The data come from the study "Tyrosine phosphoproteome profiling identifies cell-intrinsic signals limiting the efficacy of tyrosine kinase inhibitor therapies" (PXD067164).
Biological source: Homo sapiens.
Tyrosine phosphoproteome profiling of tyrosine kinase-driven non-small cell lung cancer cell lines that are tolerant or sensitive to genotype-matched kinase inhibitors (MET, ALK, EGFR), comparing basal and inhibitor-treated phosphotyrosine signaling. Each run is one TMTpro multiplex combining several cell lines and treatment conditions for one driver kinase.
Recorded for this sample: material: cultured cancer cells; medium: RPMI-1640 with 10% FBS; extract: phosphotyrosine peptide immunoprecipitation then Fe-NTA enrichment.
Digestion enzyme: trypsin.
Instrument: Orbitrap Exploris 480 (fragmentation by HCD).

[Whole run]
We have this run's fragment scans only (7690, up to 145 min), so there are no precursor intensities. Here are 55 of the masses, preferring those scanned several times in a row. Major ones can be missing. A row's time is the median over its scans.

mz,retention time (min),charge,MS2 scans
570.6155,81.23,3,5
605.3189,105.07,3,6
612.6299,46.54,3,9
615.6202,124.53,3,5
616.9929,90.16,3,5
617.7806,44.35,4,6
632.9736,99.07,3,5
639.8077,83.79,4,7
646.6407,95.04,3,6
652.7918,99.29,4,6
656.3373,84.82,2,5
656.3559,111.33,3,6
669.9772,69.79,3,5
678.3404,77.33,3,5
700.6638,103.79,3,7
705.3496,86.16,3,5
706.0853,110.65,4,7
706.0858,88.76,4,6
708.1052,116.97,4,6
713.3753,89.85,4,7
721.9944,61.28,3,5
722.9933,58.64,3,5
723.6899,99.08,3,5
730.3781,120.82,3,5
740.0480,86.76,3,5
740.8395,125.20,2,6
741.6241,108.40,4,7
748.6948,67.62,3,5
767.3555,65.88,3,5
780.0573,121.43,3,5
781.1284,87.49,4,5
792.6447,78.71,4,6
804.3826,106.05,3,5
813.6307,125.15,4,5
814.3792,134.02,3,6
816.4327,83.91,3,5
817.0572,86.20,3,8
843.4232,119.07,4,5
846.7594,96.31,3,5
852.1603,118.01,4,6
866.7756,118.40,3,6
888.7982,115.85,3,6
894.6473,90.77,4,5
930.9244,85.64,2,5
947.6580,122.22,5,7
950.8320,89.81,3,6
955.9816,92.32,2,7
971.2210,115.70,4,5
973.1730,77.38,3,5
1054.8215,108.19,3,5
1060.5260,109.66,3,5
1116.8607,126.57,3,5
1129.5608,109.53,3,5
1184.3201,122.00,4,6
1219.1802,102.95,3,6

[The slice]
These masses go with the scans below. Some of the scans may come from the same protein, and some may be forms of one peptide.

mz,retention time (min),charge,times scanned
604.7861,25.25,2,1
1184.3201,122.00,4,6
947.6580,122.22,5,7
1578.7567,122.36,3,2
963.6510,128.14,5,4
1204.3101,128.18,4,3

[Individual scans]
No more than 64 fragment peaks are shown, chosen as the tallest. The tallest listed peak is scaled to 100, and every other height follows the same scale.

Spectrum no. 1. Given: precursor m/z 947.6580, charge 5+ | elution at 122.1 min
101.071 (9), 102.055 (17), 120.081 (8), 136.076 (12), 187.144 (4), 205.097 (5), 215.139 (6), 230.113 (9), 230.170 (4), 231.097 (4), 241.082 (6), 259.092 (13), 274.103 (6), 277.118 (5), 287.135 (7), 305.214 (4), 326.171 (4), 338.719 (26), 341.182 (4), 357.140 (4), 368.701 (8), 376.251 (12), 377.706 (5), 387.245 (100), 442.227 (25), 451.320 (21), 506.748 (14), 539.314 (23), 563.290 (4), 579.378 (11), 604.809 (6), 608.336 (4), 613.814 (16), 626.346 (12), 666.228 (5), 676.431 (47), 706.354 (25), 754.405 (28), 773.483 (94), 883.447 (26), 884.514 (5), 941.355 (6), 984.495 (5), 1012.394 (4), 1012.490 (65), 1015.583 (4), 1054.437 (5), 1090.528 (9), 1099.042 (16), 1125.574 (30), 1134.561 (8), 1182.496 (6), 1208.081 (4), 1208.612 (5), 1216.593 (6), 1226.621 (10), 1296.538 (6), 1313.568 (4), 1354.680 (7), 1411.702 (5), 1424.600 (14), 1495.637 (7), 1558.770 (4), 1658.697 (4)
Fragment assignments: y4++ 387.245; y4+ 773.483; b6+ 1012.490; y3+ 676.431; b7+ 1125.574; b4+ 754.405; b5+ 883.447; y3++ 338.719; b2+ 539.314; y1+ 451.320; imm E 102.055; y15++ 1099.042; int EE 259.092; imm Y 136.076; b3+ 626.346; b1+ 376.251; y2+ 579.378; b8+ 1226.621; imm Q 101.071; y15-NH3++ 1090.528; int TQ 230.113; imm F 120.081; y16++ 1134.561; int TQG 287.135; b9+ 1354.680; int EE-H2O 241.082; int IT 215.139; int TGD 274.103; a6+ 984.495; int FE 277.118; y5-NH3+ 884.514; b10+ 1411.702; int PY[Phospho]STH 666.228; int GF 205.097; b8-H2O+ 1208.612; b3-H2O+ 608.336; b11+ 1558.770; int IT-CO 187.144; y6+ 1015.583; int ET 231.097; whole tag 305.214
Leading candidate: [TMTpro]-AYSQEEITQGFEETGDTLYAPY[Phospho]STHFQLQNQPPQK[TMTpro]
Confidence: strong, 95%
Not ruled out: none close
From: Retinoic acid-induced protein 3 (GPRC5A, Q8NFJ5)

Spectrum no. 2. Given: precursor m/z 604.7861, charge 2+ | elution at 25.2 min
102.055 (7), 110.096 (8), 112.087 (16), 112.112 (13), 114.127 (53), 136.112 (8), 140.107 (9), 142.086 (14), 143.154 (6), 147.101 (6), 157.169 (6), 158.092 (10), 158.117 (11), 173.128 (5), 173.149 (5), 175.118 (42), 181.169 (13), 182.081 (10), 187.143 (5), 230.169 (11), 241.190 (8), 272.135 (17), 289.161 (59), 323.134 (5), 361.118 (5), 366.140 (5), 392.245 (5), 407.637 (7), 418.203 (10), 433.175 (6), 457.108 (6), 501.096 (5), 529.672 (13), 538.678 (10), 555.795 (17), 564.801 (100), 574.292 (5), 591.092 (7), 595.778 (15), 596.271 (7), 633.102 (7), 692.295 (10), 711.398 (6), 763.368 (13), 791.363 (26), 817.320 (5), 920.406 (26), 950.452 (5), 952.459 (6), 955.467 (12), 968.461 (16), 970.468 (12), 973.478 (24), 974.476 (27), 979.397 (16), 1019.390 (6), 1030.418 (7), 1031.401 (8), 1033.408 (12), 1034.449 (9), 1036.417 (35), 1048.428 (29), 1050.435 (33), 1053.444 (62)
Fragment assignments: y2+ 289.161; y1+ 175.118; b5+ 920.406; b4+ 791.363; y2-NH3+ 272.135; precursor-H3PO4++ 555.795; imm R-NH3 112.087; precursor-H2O++ 595.778; a4+ 763.368; y1-NH3+ 158.092; y3+ 418.203; b3+ 692.295; b6+ 1034.449; precursor-NH3++ 596.271; imm E 102.055; b1+ 392.245; y6+ 817.320; y5+ 574.292
Leading candidate: [TMTpro]-SY[Phospho]GVENR
Confidence: very strong, 99%
Not ruled out: none close
From: Retinoic acid-induced protein 3 (GPRC5A, Q8NFJ5)

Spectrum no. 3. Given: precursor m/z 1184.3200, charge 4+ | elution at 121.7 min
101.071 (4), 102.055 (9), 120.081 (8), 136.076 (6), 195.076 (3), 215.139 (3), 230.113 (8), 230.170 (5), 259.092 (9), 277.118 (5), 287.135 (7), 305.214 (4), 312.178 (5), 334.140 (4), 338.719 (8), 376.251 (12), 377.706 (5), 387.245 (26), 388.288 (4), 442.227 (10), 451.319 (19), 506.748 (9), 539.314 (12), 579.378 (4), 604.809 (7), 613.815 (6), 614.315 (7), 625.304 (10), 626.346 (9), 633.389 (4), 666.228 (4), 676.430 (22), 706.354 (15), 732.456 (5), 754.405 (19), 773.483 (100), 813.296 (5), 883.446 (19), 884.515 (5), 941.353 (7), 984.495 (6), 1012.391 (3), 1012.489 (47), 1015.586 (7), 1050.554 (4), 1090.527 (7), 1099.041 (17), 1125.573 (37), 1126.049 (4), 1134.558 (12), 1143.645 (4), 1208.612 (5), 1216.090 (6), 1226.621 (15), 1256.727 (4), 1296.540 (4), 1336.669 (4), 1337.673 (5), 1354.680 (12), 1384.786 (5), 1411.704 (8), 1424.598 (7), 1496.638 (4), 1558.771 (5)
Same neutral mass as scan 1, at another charge and at about the same time. Recurring here: that scan's y2+, y3+, y3++, y4+, y4++, y6+, y15++ and y16++.
Fragment assignments: y4+ 773.483; b6+ 1012.489; b7+ 1125.573; y4++ 387.245; y3+ 676.430; b5+ 883.446; y1+ 451.319; b4+ 754.405; y15++ 1099.041; b8+ 1226.621; b2+ 539.314; b9+ 1354.680; y16++ 1134.558; b1+ 376.251; imm E 102.055; b3+ 626.346; int EE 259.092; y3++ 338.719; int TQ 230.113; b10+ 1411.704; imm F 120.081; y6+ 1015.586; int TQG 287.135; y15-NH3++ 1090.527; a6+ 984.495; y17++ 1216.090; imm Y 136.076; b8-H2O+ 1208.612; b11+ 1558.771; y5-NH3+ 884.515; int PY[Phospho]STHF 813.296; int FE 277.118; b9-H2O+ isotope 1337.673; y9+ 1384.786; y16-NH3++ 1126.049; whole tag 305.214; imm Q 101.071; y8+ 1256.727; y2+ 579.378; y7+ 1143.645; int PY[Phospho]STH 666.228; int GFE 334.140; b9-H2O+ 1336.669; int IT 215.139
Leading candidate: [TMTpro]-AYSQEEITQGFEETGDTLYAPY[Phospho]STHFQLQNQPPQK[TMTpro]
Confidence: very strong, 98%
Not ruled out: none close
From: Retinoic acid-induced protein 3 (GPRC5A, Q8NFJ5)

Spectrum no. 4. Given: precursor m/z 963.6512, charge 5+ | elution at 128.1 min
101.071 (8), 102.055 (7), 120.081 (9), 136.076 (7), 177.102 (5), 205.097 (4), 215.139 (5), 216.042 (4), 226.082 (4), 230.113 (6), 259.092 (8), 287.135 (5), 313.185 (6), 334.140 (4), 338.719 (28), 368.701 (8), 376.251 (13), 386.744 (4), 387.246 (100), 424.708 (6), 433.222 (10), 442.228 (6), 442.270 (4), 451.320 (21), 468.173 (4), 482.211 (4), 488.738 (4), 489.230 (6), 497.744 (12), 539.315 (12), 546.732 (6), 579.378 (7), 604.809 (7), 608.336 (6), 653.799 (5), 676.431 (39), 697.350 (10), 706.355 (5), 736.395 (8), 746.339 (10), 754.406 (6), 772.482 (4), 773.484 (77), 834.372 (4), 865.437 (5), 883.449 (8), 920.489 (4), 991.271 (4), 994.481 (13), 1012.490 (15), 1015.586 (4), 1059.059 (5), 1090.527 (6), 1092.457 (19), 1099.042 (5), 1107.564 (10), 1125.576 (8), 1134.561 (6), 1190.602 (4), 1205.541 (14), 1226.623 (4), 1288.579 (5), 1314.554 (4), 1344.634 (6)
Relative to scan 1, this peptide measures about 79.97 Da heavier. Recurring here: scan 1's y2+, y3+, y3++, y4+, y4++, y6+, y15++ and y16++. Shifted by that mass: that scan's b4+ to 834.372, b6+ to 1092.457, b7+ to 1205.541.
Fragment assignments: y4++ 387.246; y4+ 773.484; y3+ 676.431; y3++ 338.719; y1+ 451.320; b6+ 1092.457; b7+ 1205.541; b6-H3PO4+ 994.481; b1+ 376.251; b2+ 539.315; b7-H3PO4+ 1107.564; imm F 120.081; int EE 259.092; b4-H3PO4+ 736.395; imm Q 101.071; imm Y 136.076; y2+ 579.378; imm E 102.055; y15-NH3++ 1090.527; int TQ 230.113; y16++ 1134.561; b3-H3PO4+ 608.336; int GF-CO 177.102; b8-H2O+ 1288.579; y15++ 1099.042; int TQG 287.135; int IT 215.139; b5-H3PO4+ 865.437; y6+ 1015.586; imm Y(ph) 216.042; b4+ 834.372; y13-NH3++ 920.489; int GF 205.097; int GFE 334.140
Leading candidate: [TMTpro]-AYS[Phospho]QEEITQGFEETGDTLYAPY[Phospho]STHFQLQNQPPQK[TMTpro]
Confidence: moderate, 70%
Not ruled out: [TMTpro]-AYS[Phospho]QEEITQGFEETGDTLY[Phospho]APYSTHFQLQNQPPQK[TMTpro] (very weak, 10%)
From: Retinoic acid-induced protein 3 (GPRC5A, Q8NFJ5), if the peptide is right

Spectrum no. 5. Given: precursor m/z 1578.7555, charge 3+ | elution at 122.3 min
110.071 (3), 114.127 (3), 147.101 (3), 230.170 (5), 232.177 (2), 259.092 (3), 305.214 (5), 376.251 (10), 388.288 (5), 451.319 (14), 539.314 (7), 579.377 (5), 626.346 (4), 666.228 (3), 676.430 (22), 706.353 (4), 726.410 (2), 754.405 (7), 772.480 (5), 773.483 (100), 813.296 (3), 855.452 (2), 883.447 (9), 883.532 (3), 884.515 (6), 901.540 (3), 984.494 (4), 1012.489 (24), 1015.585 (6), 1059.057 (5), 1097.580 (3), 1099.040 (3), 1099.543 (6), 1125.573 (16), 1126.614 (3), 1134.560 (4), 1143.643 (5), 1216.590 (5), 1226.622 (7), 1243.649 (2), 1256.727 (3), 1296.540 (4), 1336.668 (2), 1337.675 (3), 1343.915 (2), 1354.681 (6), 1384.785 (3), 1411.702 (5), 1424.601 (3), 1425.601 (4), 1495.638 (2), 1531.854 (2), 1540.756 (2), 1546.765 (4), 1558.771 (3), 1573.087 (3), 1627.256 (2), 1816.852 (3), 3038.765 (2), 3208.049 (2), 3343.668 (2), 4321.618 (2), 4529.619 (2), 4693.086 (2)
Same neutral mass as scan 3, in a different charge state. The peaks in common include that scan's y3+, y4+, y6+, y7+, y8+, y9+, y15++ and y16++.
Fragment assignments: y4+ 773.483; b6+ 1012.489; y3+ 676.430; b7+ 1125.573; y1+ 451.319; b1+ 376.251; b5+ 883.447; b2+ 539.314; b4+ 754.405; b8+ 1226.622; y6+ 1015.585; y15++ isotope 1099.543; b9+ 1354.681; y5-NH3+ 884.515; y7+ 1143.643; y2+ 579.377; b10+ 1411.702; whole tag 305.214; b3+ 626.346; y16++ 1134.560; a6+ 984.494; y7-NH3+ 1126.614; int PY[Phospho]STHF 813.296; b9-H2O+ isotope 1337.675; a7+ 1097.580; y5+ 901.540; int EE 259.092; imm H 110.071; int PY[Phospho]STH 666.228; y8+ 1256.727; b11+ 1558.771; y15++ 1099.040; b13+ 1816.852; precursor-NH3+++ 1573.087; y9+ 1384.785; b9-H2O+ 1336.668; a5+ 855.452; b11-H2O+ 1540.756; a4+ 726.410; y10+ 1531.854
Leading candidate: [TMTpro]-AYSQEEITQGFEETGDTLYAPY[Phospho]STHFQLQNQPPQK[TMTpro]
Confidence: strong, 85%
Not ruled out: [TMTpro]-AYSQEEITQGFEETGDTLY[Phospho]APYSTHFQLQNQPPQK[TMTpro] (very weak, 10%)
From: Retinoic acid-induced protein 3 (GPRC5A, Q8NFJ5)

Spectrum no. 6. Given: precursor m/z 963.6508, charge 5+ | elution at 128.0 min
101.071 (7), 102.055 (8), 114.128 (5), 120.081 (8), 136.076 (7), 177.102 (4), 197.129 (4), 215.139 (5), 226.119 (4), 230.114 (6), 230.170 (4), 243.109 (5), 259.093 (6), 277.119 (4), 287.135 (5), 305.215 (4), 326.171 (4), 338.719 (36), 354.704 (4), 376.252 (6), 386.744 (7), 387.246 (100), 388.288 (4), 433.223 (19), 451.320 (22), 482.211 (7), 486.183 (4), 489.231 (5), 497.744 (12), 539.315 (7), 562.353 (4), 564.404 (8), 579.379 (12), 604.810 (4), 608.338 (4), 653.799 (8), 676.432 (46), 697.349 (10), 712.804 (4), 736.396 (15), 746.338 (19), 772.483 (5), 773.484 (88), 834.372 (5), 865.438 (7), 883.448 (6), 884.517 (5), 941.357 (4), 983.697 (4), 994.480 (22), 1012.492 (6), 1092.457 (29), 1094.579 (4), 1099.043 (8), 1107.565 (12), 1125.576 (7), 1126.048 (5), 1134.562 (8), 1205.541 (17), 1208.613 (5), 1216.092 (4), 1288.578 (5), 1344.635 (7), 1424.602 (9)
Against scan 1, the neutral mass is about 79.96 Da heavier. The peaks in common include that scan's y1+, y2+, y3+, y3++, y4+, y4++, y15++ and y16++. Moved by the same mass: scan 1's b4+ to 834.372, b6+ to 1092.457, b7+ to 1205.541.
Fragment assignments: y4++ 387.246; y4+ 773.484; y3+ 676.432; y3++ 338.719; b6+ 1092.457; y1+ 451.320; b6-H3PO4+ 994.480; b7+ 1205.541; b4-H3PO4+ 736.396; y2+ 579.379; b7-H3PO4+ 1107.565; y16++ 1134.562; y15++ 1099.043; imm E 102.055; imm F 120.081; b2+ 539.315; b5-H3PO4+ 865.438; imm Q 101.071; imm Y 136.076; int EE 259.093; b1+ 376.252; int TQ 230.114; y5-NH3+ 884.517; int QN 243.109; int TQG 287.135; y16-NH3++ 1126.048; int IT 215.139; b8-H3PO4+ 1208.613; b8-H2O+ 1288.578; b4+ 834.372; int IT-H2O 197.129; whole tag 305.215; b3-H3PO4+ 608.338; int FE 277.119; y2-NH3+ 562.353; y17++ 1216.092; int QP 226.119
Leading candidate: [TMTpro]-AYS[Phospho]QEEITQGFEETGDTLYAPY[Phospho]STHFQLQNQPPQK[TMTpro]
Confidence: moderate, 80%
Not ruled out: none close
From: Retinoic acid-induced protein 3 (GPRC5A, Q8NFJ5), if the peptide is right

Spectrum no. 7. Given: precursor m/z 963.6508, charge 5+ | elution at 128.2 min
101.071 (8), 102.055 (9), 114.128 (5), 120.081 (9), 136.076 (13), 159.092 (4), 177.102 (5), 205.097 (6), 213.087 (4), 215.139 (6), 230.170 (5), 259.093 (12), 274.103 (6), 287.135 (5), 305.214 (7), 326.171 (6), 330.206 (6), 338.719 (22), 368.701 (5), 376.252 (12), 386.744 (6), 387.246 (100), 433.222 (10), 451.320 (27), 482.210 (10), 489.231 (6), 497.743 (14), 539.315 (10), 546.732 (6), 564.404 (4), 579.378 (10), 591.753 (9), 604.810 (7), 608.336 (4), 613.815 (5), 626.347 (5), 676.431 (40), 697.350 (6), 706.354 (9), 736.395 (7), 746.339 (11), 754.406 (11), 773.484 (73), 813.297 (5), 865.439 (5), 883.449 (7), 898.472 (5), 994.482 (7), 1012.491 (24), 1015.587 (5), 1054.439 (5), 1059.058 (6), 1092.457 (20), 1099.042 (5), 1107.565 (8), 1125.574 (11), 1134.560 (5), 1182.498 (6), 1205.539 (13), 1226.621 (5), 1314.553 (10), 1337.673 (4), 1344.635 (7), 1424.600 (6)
Against scan 1, this peptide measures about 79.96 Da heavier. Shared peaks include that scan's y2+, y3+, y3++, y4+, y4++, y6+, y15++ and y16++. Moved by the same mass: that scan's b6+ to 1092.457, b7+ to 1205.539.
Fragment assignments: y4++ 387.246; y4+ 773.484; y3+ 676.431; y1+ 451.320; y3++ 338.719; b6+ 1092.457; b7+ 1205.539; imm Y 136.076; b1+ 376.252; int EE 259.093; b2+ 539.315; y2+ 579.378; imm F 120.081; imm E 102.055; b7-H3PO4+ 1107.565; imm Q 101.071; b4-H3PO4+ 736.395; b6-H3PO4+ 994.482; whole tag 305.214; y3-NH3++ 330.206; int IT 215.139; int TGD 274.103; int GF 205.097; y15++ 1099.042; int PY[Phospho]STHF 813.297; y6+ 1015.587; b5-H3PO4+ 865.439; int GF-CO 177.102; y16++ 1134.560; int TQG 287.135; b3-H3PO4+ 608.336
Leading candidate: [TMTpro]-AYS[Phospho]QEEITQGFEETGDTLYAPY[Phospho]STHFQLQNQPPQK[TMTpro]
Confidence: weak, 60%
Not ruled out: [TMTpro]-AYS[Phospho]QEEITQGFEETGDTLY[Phospho]APYSTHFQLQNQPPQK[TMTpro] (very weak, 10%)
From: Retinoic acid-induced protein 3 (GPRC5A, Q8NFJ5), if the peptide is right

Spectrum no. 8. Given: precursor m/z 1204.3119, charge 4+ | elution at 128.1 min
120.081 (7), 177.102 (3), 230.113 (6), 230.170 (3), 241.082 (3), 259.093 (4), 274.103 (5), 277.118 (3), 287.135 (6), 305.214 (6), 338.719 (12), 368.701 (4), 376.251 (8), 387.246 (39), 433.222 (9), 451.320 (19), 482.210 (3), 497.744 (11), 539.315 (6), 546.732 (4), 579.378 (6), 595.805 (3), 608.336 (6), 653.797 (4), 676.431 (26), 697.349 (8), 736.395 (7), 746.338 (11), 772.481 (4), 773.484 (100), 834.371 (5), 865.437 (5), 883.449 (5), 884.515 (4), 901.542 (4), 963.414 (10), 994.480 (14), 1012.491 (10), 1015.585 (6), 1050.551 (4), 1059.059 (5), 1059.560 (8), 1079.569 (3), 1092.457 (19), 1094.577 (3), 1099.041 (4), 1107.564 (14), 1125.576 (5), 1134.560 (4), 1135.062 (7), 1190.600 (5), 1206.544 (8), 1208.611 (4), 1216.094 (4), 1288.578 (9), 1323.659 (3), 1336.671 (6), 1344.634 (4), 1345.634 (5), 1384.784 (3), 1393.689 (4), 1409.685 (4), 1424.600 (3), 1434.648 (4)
Compared with scan 1, the neutral mass is about 79.96 Da heavier. Recurring here: scan 1's y2+, y3+, y3++, y4+, y4++, y6+, y15++ and y16++. Moved by the same mass: that scan's b4+ to 834.371, b5+ to 963.414, b6+ to 1092.457, b9+ to 1434.648.
Fragment assignments: y4+ 773.484; y4++ 387.246; y3+ 676.431; b6+ 1092.457; y1+ 451.320; b7-H3PO4+ 1107.564; b6-H3PO4+ 994.480; y3++ 338.719; b5+ 963.414; b8-H2O+ 1288.578; b1+ 376.251; b4-H3PO4+ 736.395; imm F 120.081; y16++ isotope 1135.062; whole tag 305.214; b3-H3PO4+ 608.336; b2+ 539.315; y2+ 579.378; int TQG 287.135; b9-H3PO4+ 1336.671; y6+ 1015.585; int TQ 230.113; int TGD 274.103; b5-H3PO4+ 865.437; b4+ 834.371; y15++ 1099.041; int EE 259.093; b9+ 1434.648; y17++ 1216.094; b8-H3PO4+ 1208.611; y5-NH3+ 884.515; y5+ 901.542; b10-H3PO4+ 1393.689; y16++ 1134.560; int FE 277.118; y9+ 1384.784; int EE-H2O 241.082
Leading candidate: [TMTpro]-AYS[Phospho]QEEITQGFEETGDTLYAPY[Phospho]STHFQLQNQPPQK[TMTpro]
Confidence: weak, 60%
Not ruled out: [TMTpro]-AYS[Phospho]QEEITQGFEETGDTLY[Phospho]APYSTHFQLQNQPPQK[TMTpro] (weak, 40%)
From: Retinoic acid-induced protein 3 (GPRC5A, Q8NFJ5)

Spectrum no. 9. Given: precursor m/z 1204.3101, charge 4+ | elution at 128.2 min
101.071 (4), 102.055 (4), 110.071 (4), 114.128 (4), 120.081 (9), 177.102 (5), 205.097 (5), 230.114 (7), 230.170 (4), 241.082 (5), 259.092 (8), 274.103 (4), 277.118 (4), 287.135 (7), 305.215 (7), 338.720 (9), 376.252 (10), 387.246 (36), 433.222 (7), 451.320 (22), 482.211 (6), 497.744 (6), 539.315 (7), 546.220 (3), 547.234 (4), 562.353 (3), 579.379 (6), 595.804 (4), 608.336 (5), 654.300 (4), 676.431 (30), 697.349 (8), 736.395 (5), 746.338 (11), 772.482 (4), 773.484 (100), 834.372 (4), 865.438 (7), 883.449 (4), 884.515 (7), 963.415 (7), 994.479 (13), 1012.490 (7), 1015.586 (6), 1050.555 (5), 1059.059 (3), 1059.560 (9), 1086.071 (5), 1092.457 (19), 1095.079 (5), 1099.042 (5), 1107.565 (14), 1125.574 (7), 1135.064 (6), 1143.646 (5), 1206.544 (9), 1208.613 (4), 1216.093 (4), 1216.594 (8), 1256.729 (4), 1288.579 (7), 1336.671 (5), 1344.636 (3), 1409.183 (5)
Compared with scan 1, the neutral mass is about 79.96 Da heavier. Shared peaks include scan 1's y1+, y2+, y3+, y3++, y4+, y4++, y6+ and y15++. Moved by the same mass: that scan's b4+ to 834.372, b5+ to 963.415, b6+ to 1092.457.
Fragment assignments: y4+ 773.484; y4++ 387.246; y3+ 676.431; y1+ 451.320; b6+ 1092.457; b7-H3PO4+ 1107.565; b6-H3PO4+ 994.479; b1+ 376.252; y3++ 338.720; imm F 120.081; int EE 259.092; y17++ isotope 1216.594; b8-H2O+ 1288.579; y5-NH3+ 884.515; int TQG 287.135; int TQ 230.114; whole tag 305.215; b5+ 963.415; b2+ 539.315; b5-H3PO4+ 865.438; y2+ 579.379; y6+ 1015.586; b4-H3PO4+ 736.395; b9-H3PO4+ 1336.671; int GF 205.097; b3-H3PO4+ 608.336; y7+ 1143.646; y21++ 1409.183; int GF-CO 177.102; int EE-H2O 241.082; y15++ 1099.042; imm E 102.055; y17++ 1216.093; b4+ 834.372; int FE 277.118; y8+ 1256.729; imm Q 101.071; int TGD 274.103; b8-H3PO4+ 1208.613; imm H 110.071; y2-NH3+ 562.353
Leading candidate: [TMTpro]-AYS[Phospho]QEEITQGFEETGDTLYAPY[Phospho]STHFQLQNQPPQK[TMTpro]
Confidence: moderate, 65%
Not ruled out: [TMTpro]-AYS[Phospho]QEEITQGFEETGDTLY[Phospho]APYSTHFQLQNQPPQK[TMTpro] (very weak, 30%)
From: Retinoic acid-induced protein 3 (GPRC5A, Q8NFJ5)

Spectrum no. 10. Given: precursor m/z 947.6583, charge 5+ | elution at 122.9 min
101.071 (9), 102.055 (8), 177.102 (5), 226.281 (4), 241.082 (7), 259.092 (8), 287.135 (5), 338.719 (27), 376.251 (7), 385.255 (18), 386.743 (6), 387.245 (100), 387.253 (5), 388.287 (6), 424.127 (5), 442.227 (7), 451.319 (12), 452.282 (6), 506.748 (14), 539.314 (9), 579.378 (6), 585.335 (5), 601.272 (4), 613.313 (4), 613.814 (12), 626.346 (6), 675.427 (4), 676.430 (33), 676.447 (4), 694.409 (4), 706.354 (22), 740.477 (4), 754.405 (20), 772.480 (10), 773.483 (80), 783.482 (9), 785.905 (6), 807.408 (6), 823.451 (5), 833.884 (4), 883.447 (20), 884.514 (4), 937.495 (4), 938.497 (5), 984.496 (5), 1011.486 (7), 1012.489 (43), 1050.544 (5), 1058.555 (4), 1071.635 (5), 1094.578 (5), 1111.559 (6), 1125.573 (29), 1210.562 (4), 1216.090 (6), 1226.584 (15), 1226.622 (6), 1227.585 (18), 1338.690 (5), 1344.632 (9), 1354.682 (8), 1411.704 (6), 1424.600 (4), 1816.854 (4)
The same precursor as scan 1. A modification may sit on another residue here, which would move the fragments between the two sites. Recurring here: that scan's b9+, b10+, y1+, y2+, y3+, y3++, y4+ and y4++.
Fragment assignments: y4++ 387.245; y4+ 773.483; b6+ 1012.489; y3+ 676.430; b7+ 1125.573; y3++ 338.719; b5+ 883.447; b4+ 754.405; y1+ 451.319; b2+ 539.314; imm Q 101.071; imm E 102.055; b9+ 1354.682; int EE 259.092; b1+ 376.251; int EE-H2O 241.082; b3+ 626.346; y2+ 579.378; b8+ 1226.622; y17++ 1216.090; b10+ 1411.704; int TQG 287.135; y16++ 1094.578; a6+ 984.496; y15-NH3++ 1050.544; b13+ 1816.854; y5-NH3+ 884.514
Leading candidate: [TMTpro]-AYSQEEITQGFEETGDTLY[Phospho]APYSTHFQLQNQPPQK[TMTpro]
Confidence: moderate, 75%
Not ruled out: [TMTpro]-AYSQEEITQGFEETGDTLYAPY[Phospho]STHFQLQNQPPQK[TMTpro] (very weak, 20%)
From: Retinoic acid-induced protein 3 (GPRC5A, Q8NFJ5)

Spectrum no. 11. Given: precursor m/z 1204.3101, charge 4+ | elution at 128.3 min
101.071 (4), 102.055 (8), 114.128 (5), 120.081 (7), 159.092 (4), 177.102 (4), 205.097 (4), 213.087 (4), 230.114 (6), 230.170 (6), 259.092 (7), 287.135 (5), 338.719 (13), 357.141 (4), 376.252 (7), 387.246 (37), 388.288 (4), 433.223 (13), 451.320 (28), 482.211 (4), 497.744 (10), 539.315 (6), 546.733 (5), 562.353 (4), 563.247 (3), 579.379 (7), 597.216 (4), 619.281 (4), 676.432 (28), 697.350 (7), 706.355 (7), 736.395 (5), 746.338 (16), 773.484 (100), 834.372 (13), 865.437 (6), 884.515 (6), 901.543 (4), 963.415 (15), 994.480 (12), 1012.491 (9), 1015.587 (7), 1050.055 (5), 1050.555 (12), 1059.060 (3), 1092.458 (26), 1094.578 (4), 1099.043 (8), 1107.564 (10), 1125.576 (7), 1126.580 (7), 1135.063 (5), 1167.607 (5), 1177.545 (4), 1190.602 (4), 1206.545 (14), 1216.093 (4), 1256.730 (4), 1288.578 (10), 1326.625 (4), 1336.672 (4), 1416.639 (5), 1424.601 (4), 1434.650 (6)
Compared with scan 1, the neutral mass is about 79.96 Da heavier. Shared peaks include that scan's b2+, y1+, y2+, y3+, y3++, y4+, y4++ and y6+. Shifted by that mass: that scan's b4+ to 834.372, b5+ to 963.415, b6+ to 1092.458, b9+ to 1434.650.
Fragment assignments: y4+ 773.484; y4++ 387.246; y1+ 451.320; y3+ 676.432; b6+ 1092.458; b5+ 963.415; y3++ 338.719; b4+ 834.372; b6-H3PO4+ 994.480; y15-NH3++ 1050.555; b8-H2O+ 1288.578; b7-H3PO4+ 1107.564; imm E 102.055; b1+ 376.252; y6+ 1015.587; imm F 120.081; y2+ 579.379; int EE 259.092; y5-NH3+ 884.515; b5-H3PO4+ 865.437; int TQ 230.114; b2+ 539.315; b9+ 1434.650; y15-H2O++ 1050.055; int TQG 287.135; b9-H2O+ 1416.639; b4-H3PO4+ 736.395; y16++ 1094.578; int GF 205.097; imm Q 101.071; y17++ 1216.093; b9-H3PO4+ 1336.672; y2-NH3+ 562.353; y5+ 901.543; int GF-CO 177.102; y8+ 1256.730; y15++ 1059.060
Leading candidate: [TMTpro]-AYS[Phospho]QEEITQGFEETGDTLY[Phospho]APYSTHFQLQNQPPQK[TMTpro]
Confidence: moderate, 65%
Not ruled out: [TMTpro]-AYS[Phospho]QEEITQGFEETGDTLYAPY[Phospho]STHFQLQNQPPQK[TMTpro] (very weak, 20%)
From: Retinoic acid-induced protein 3 (GPRC5A, Q8NFJ5)

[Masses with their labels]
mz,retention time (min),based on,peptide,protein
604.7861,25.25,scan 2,[TMTpro]-SY[Phospho]GVENR,GPRC5A
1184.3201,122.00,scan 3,[TMTpro]-AYSQEEITQGFEETGDTLYAPY[Phospho]STHFQLQNQPPQK[TMTpro],GPRC5A
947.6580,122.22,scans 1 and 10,[TMTpro]-AYSQEEITQGFEETGDTLYAPY[Phospho]STHFQLQNQPPQK[TMTpro],GPRC5A
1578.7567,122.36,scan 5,[TMTpro]-AYSQEEITQGFEETGDTLYAPY[Phospho]STHFQLQNQPPQK[TMTpro] (site uncertain),GPRC5A
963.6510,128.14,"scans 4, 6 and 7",[TMTpro]-AYS[Phospho]QEEITQGFEETGDTLYAPY[Phospho]STHFQLQNQPPQK[TMTpro] (uncertain),"GPRC5A, if the peptide is right"
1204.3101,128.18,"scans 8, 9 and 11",[TMTpro]-AYS[Phospho]QEEITQGFEETGDTLY[Phospho]APYSTHFQLQNQPPQK[TMTpro] (site uncertain),GPRC5A

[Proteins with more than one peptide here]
- Scans 1, 2, 3, 5, 8, 9, 10 and 11: 2 peptides of Retinoic acid-induced protein 3 (GPRC5A, Q8NFJ5). These scans cover residues 292-333 of its 357 residues. Scans 4, 6 and 7 may belong here too.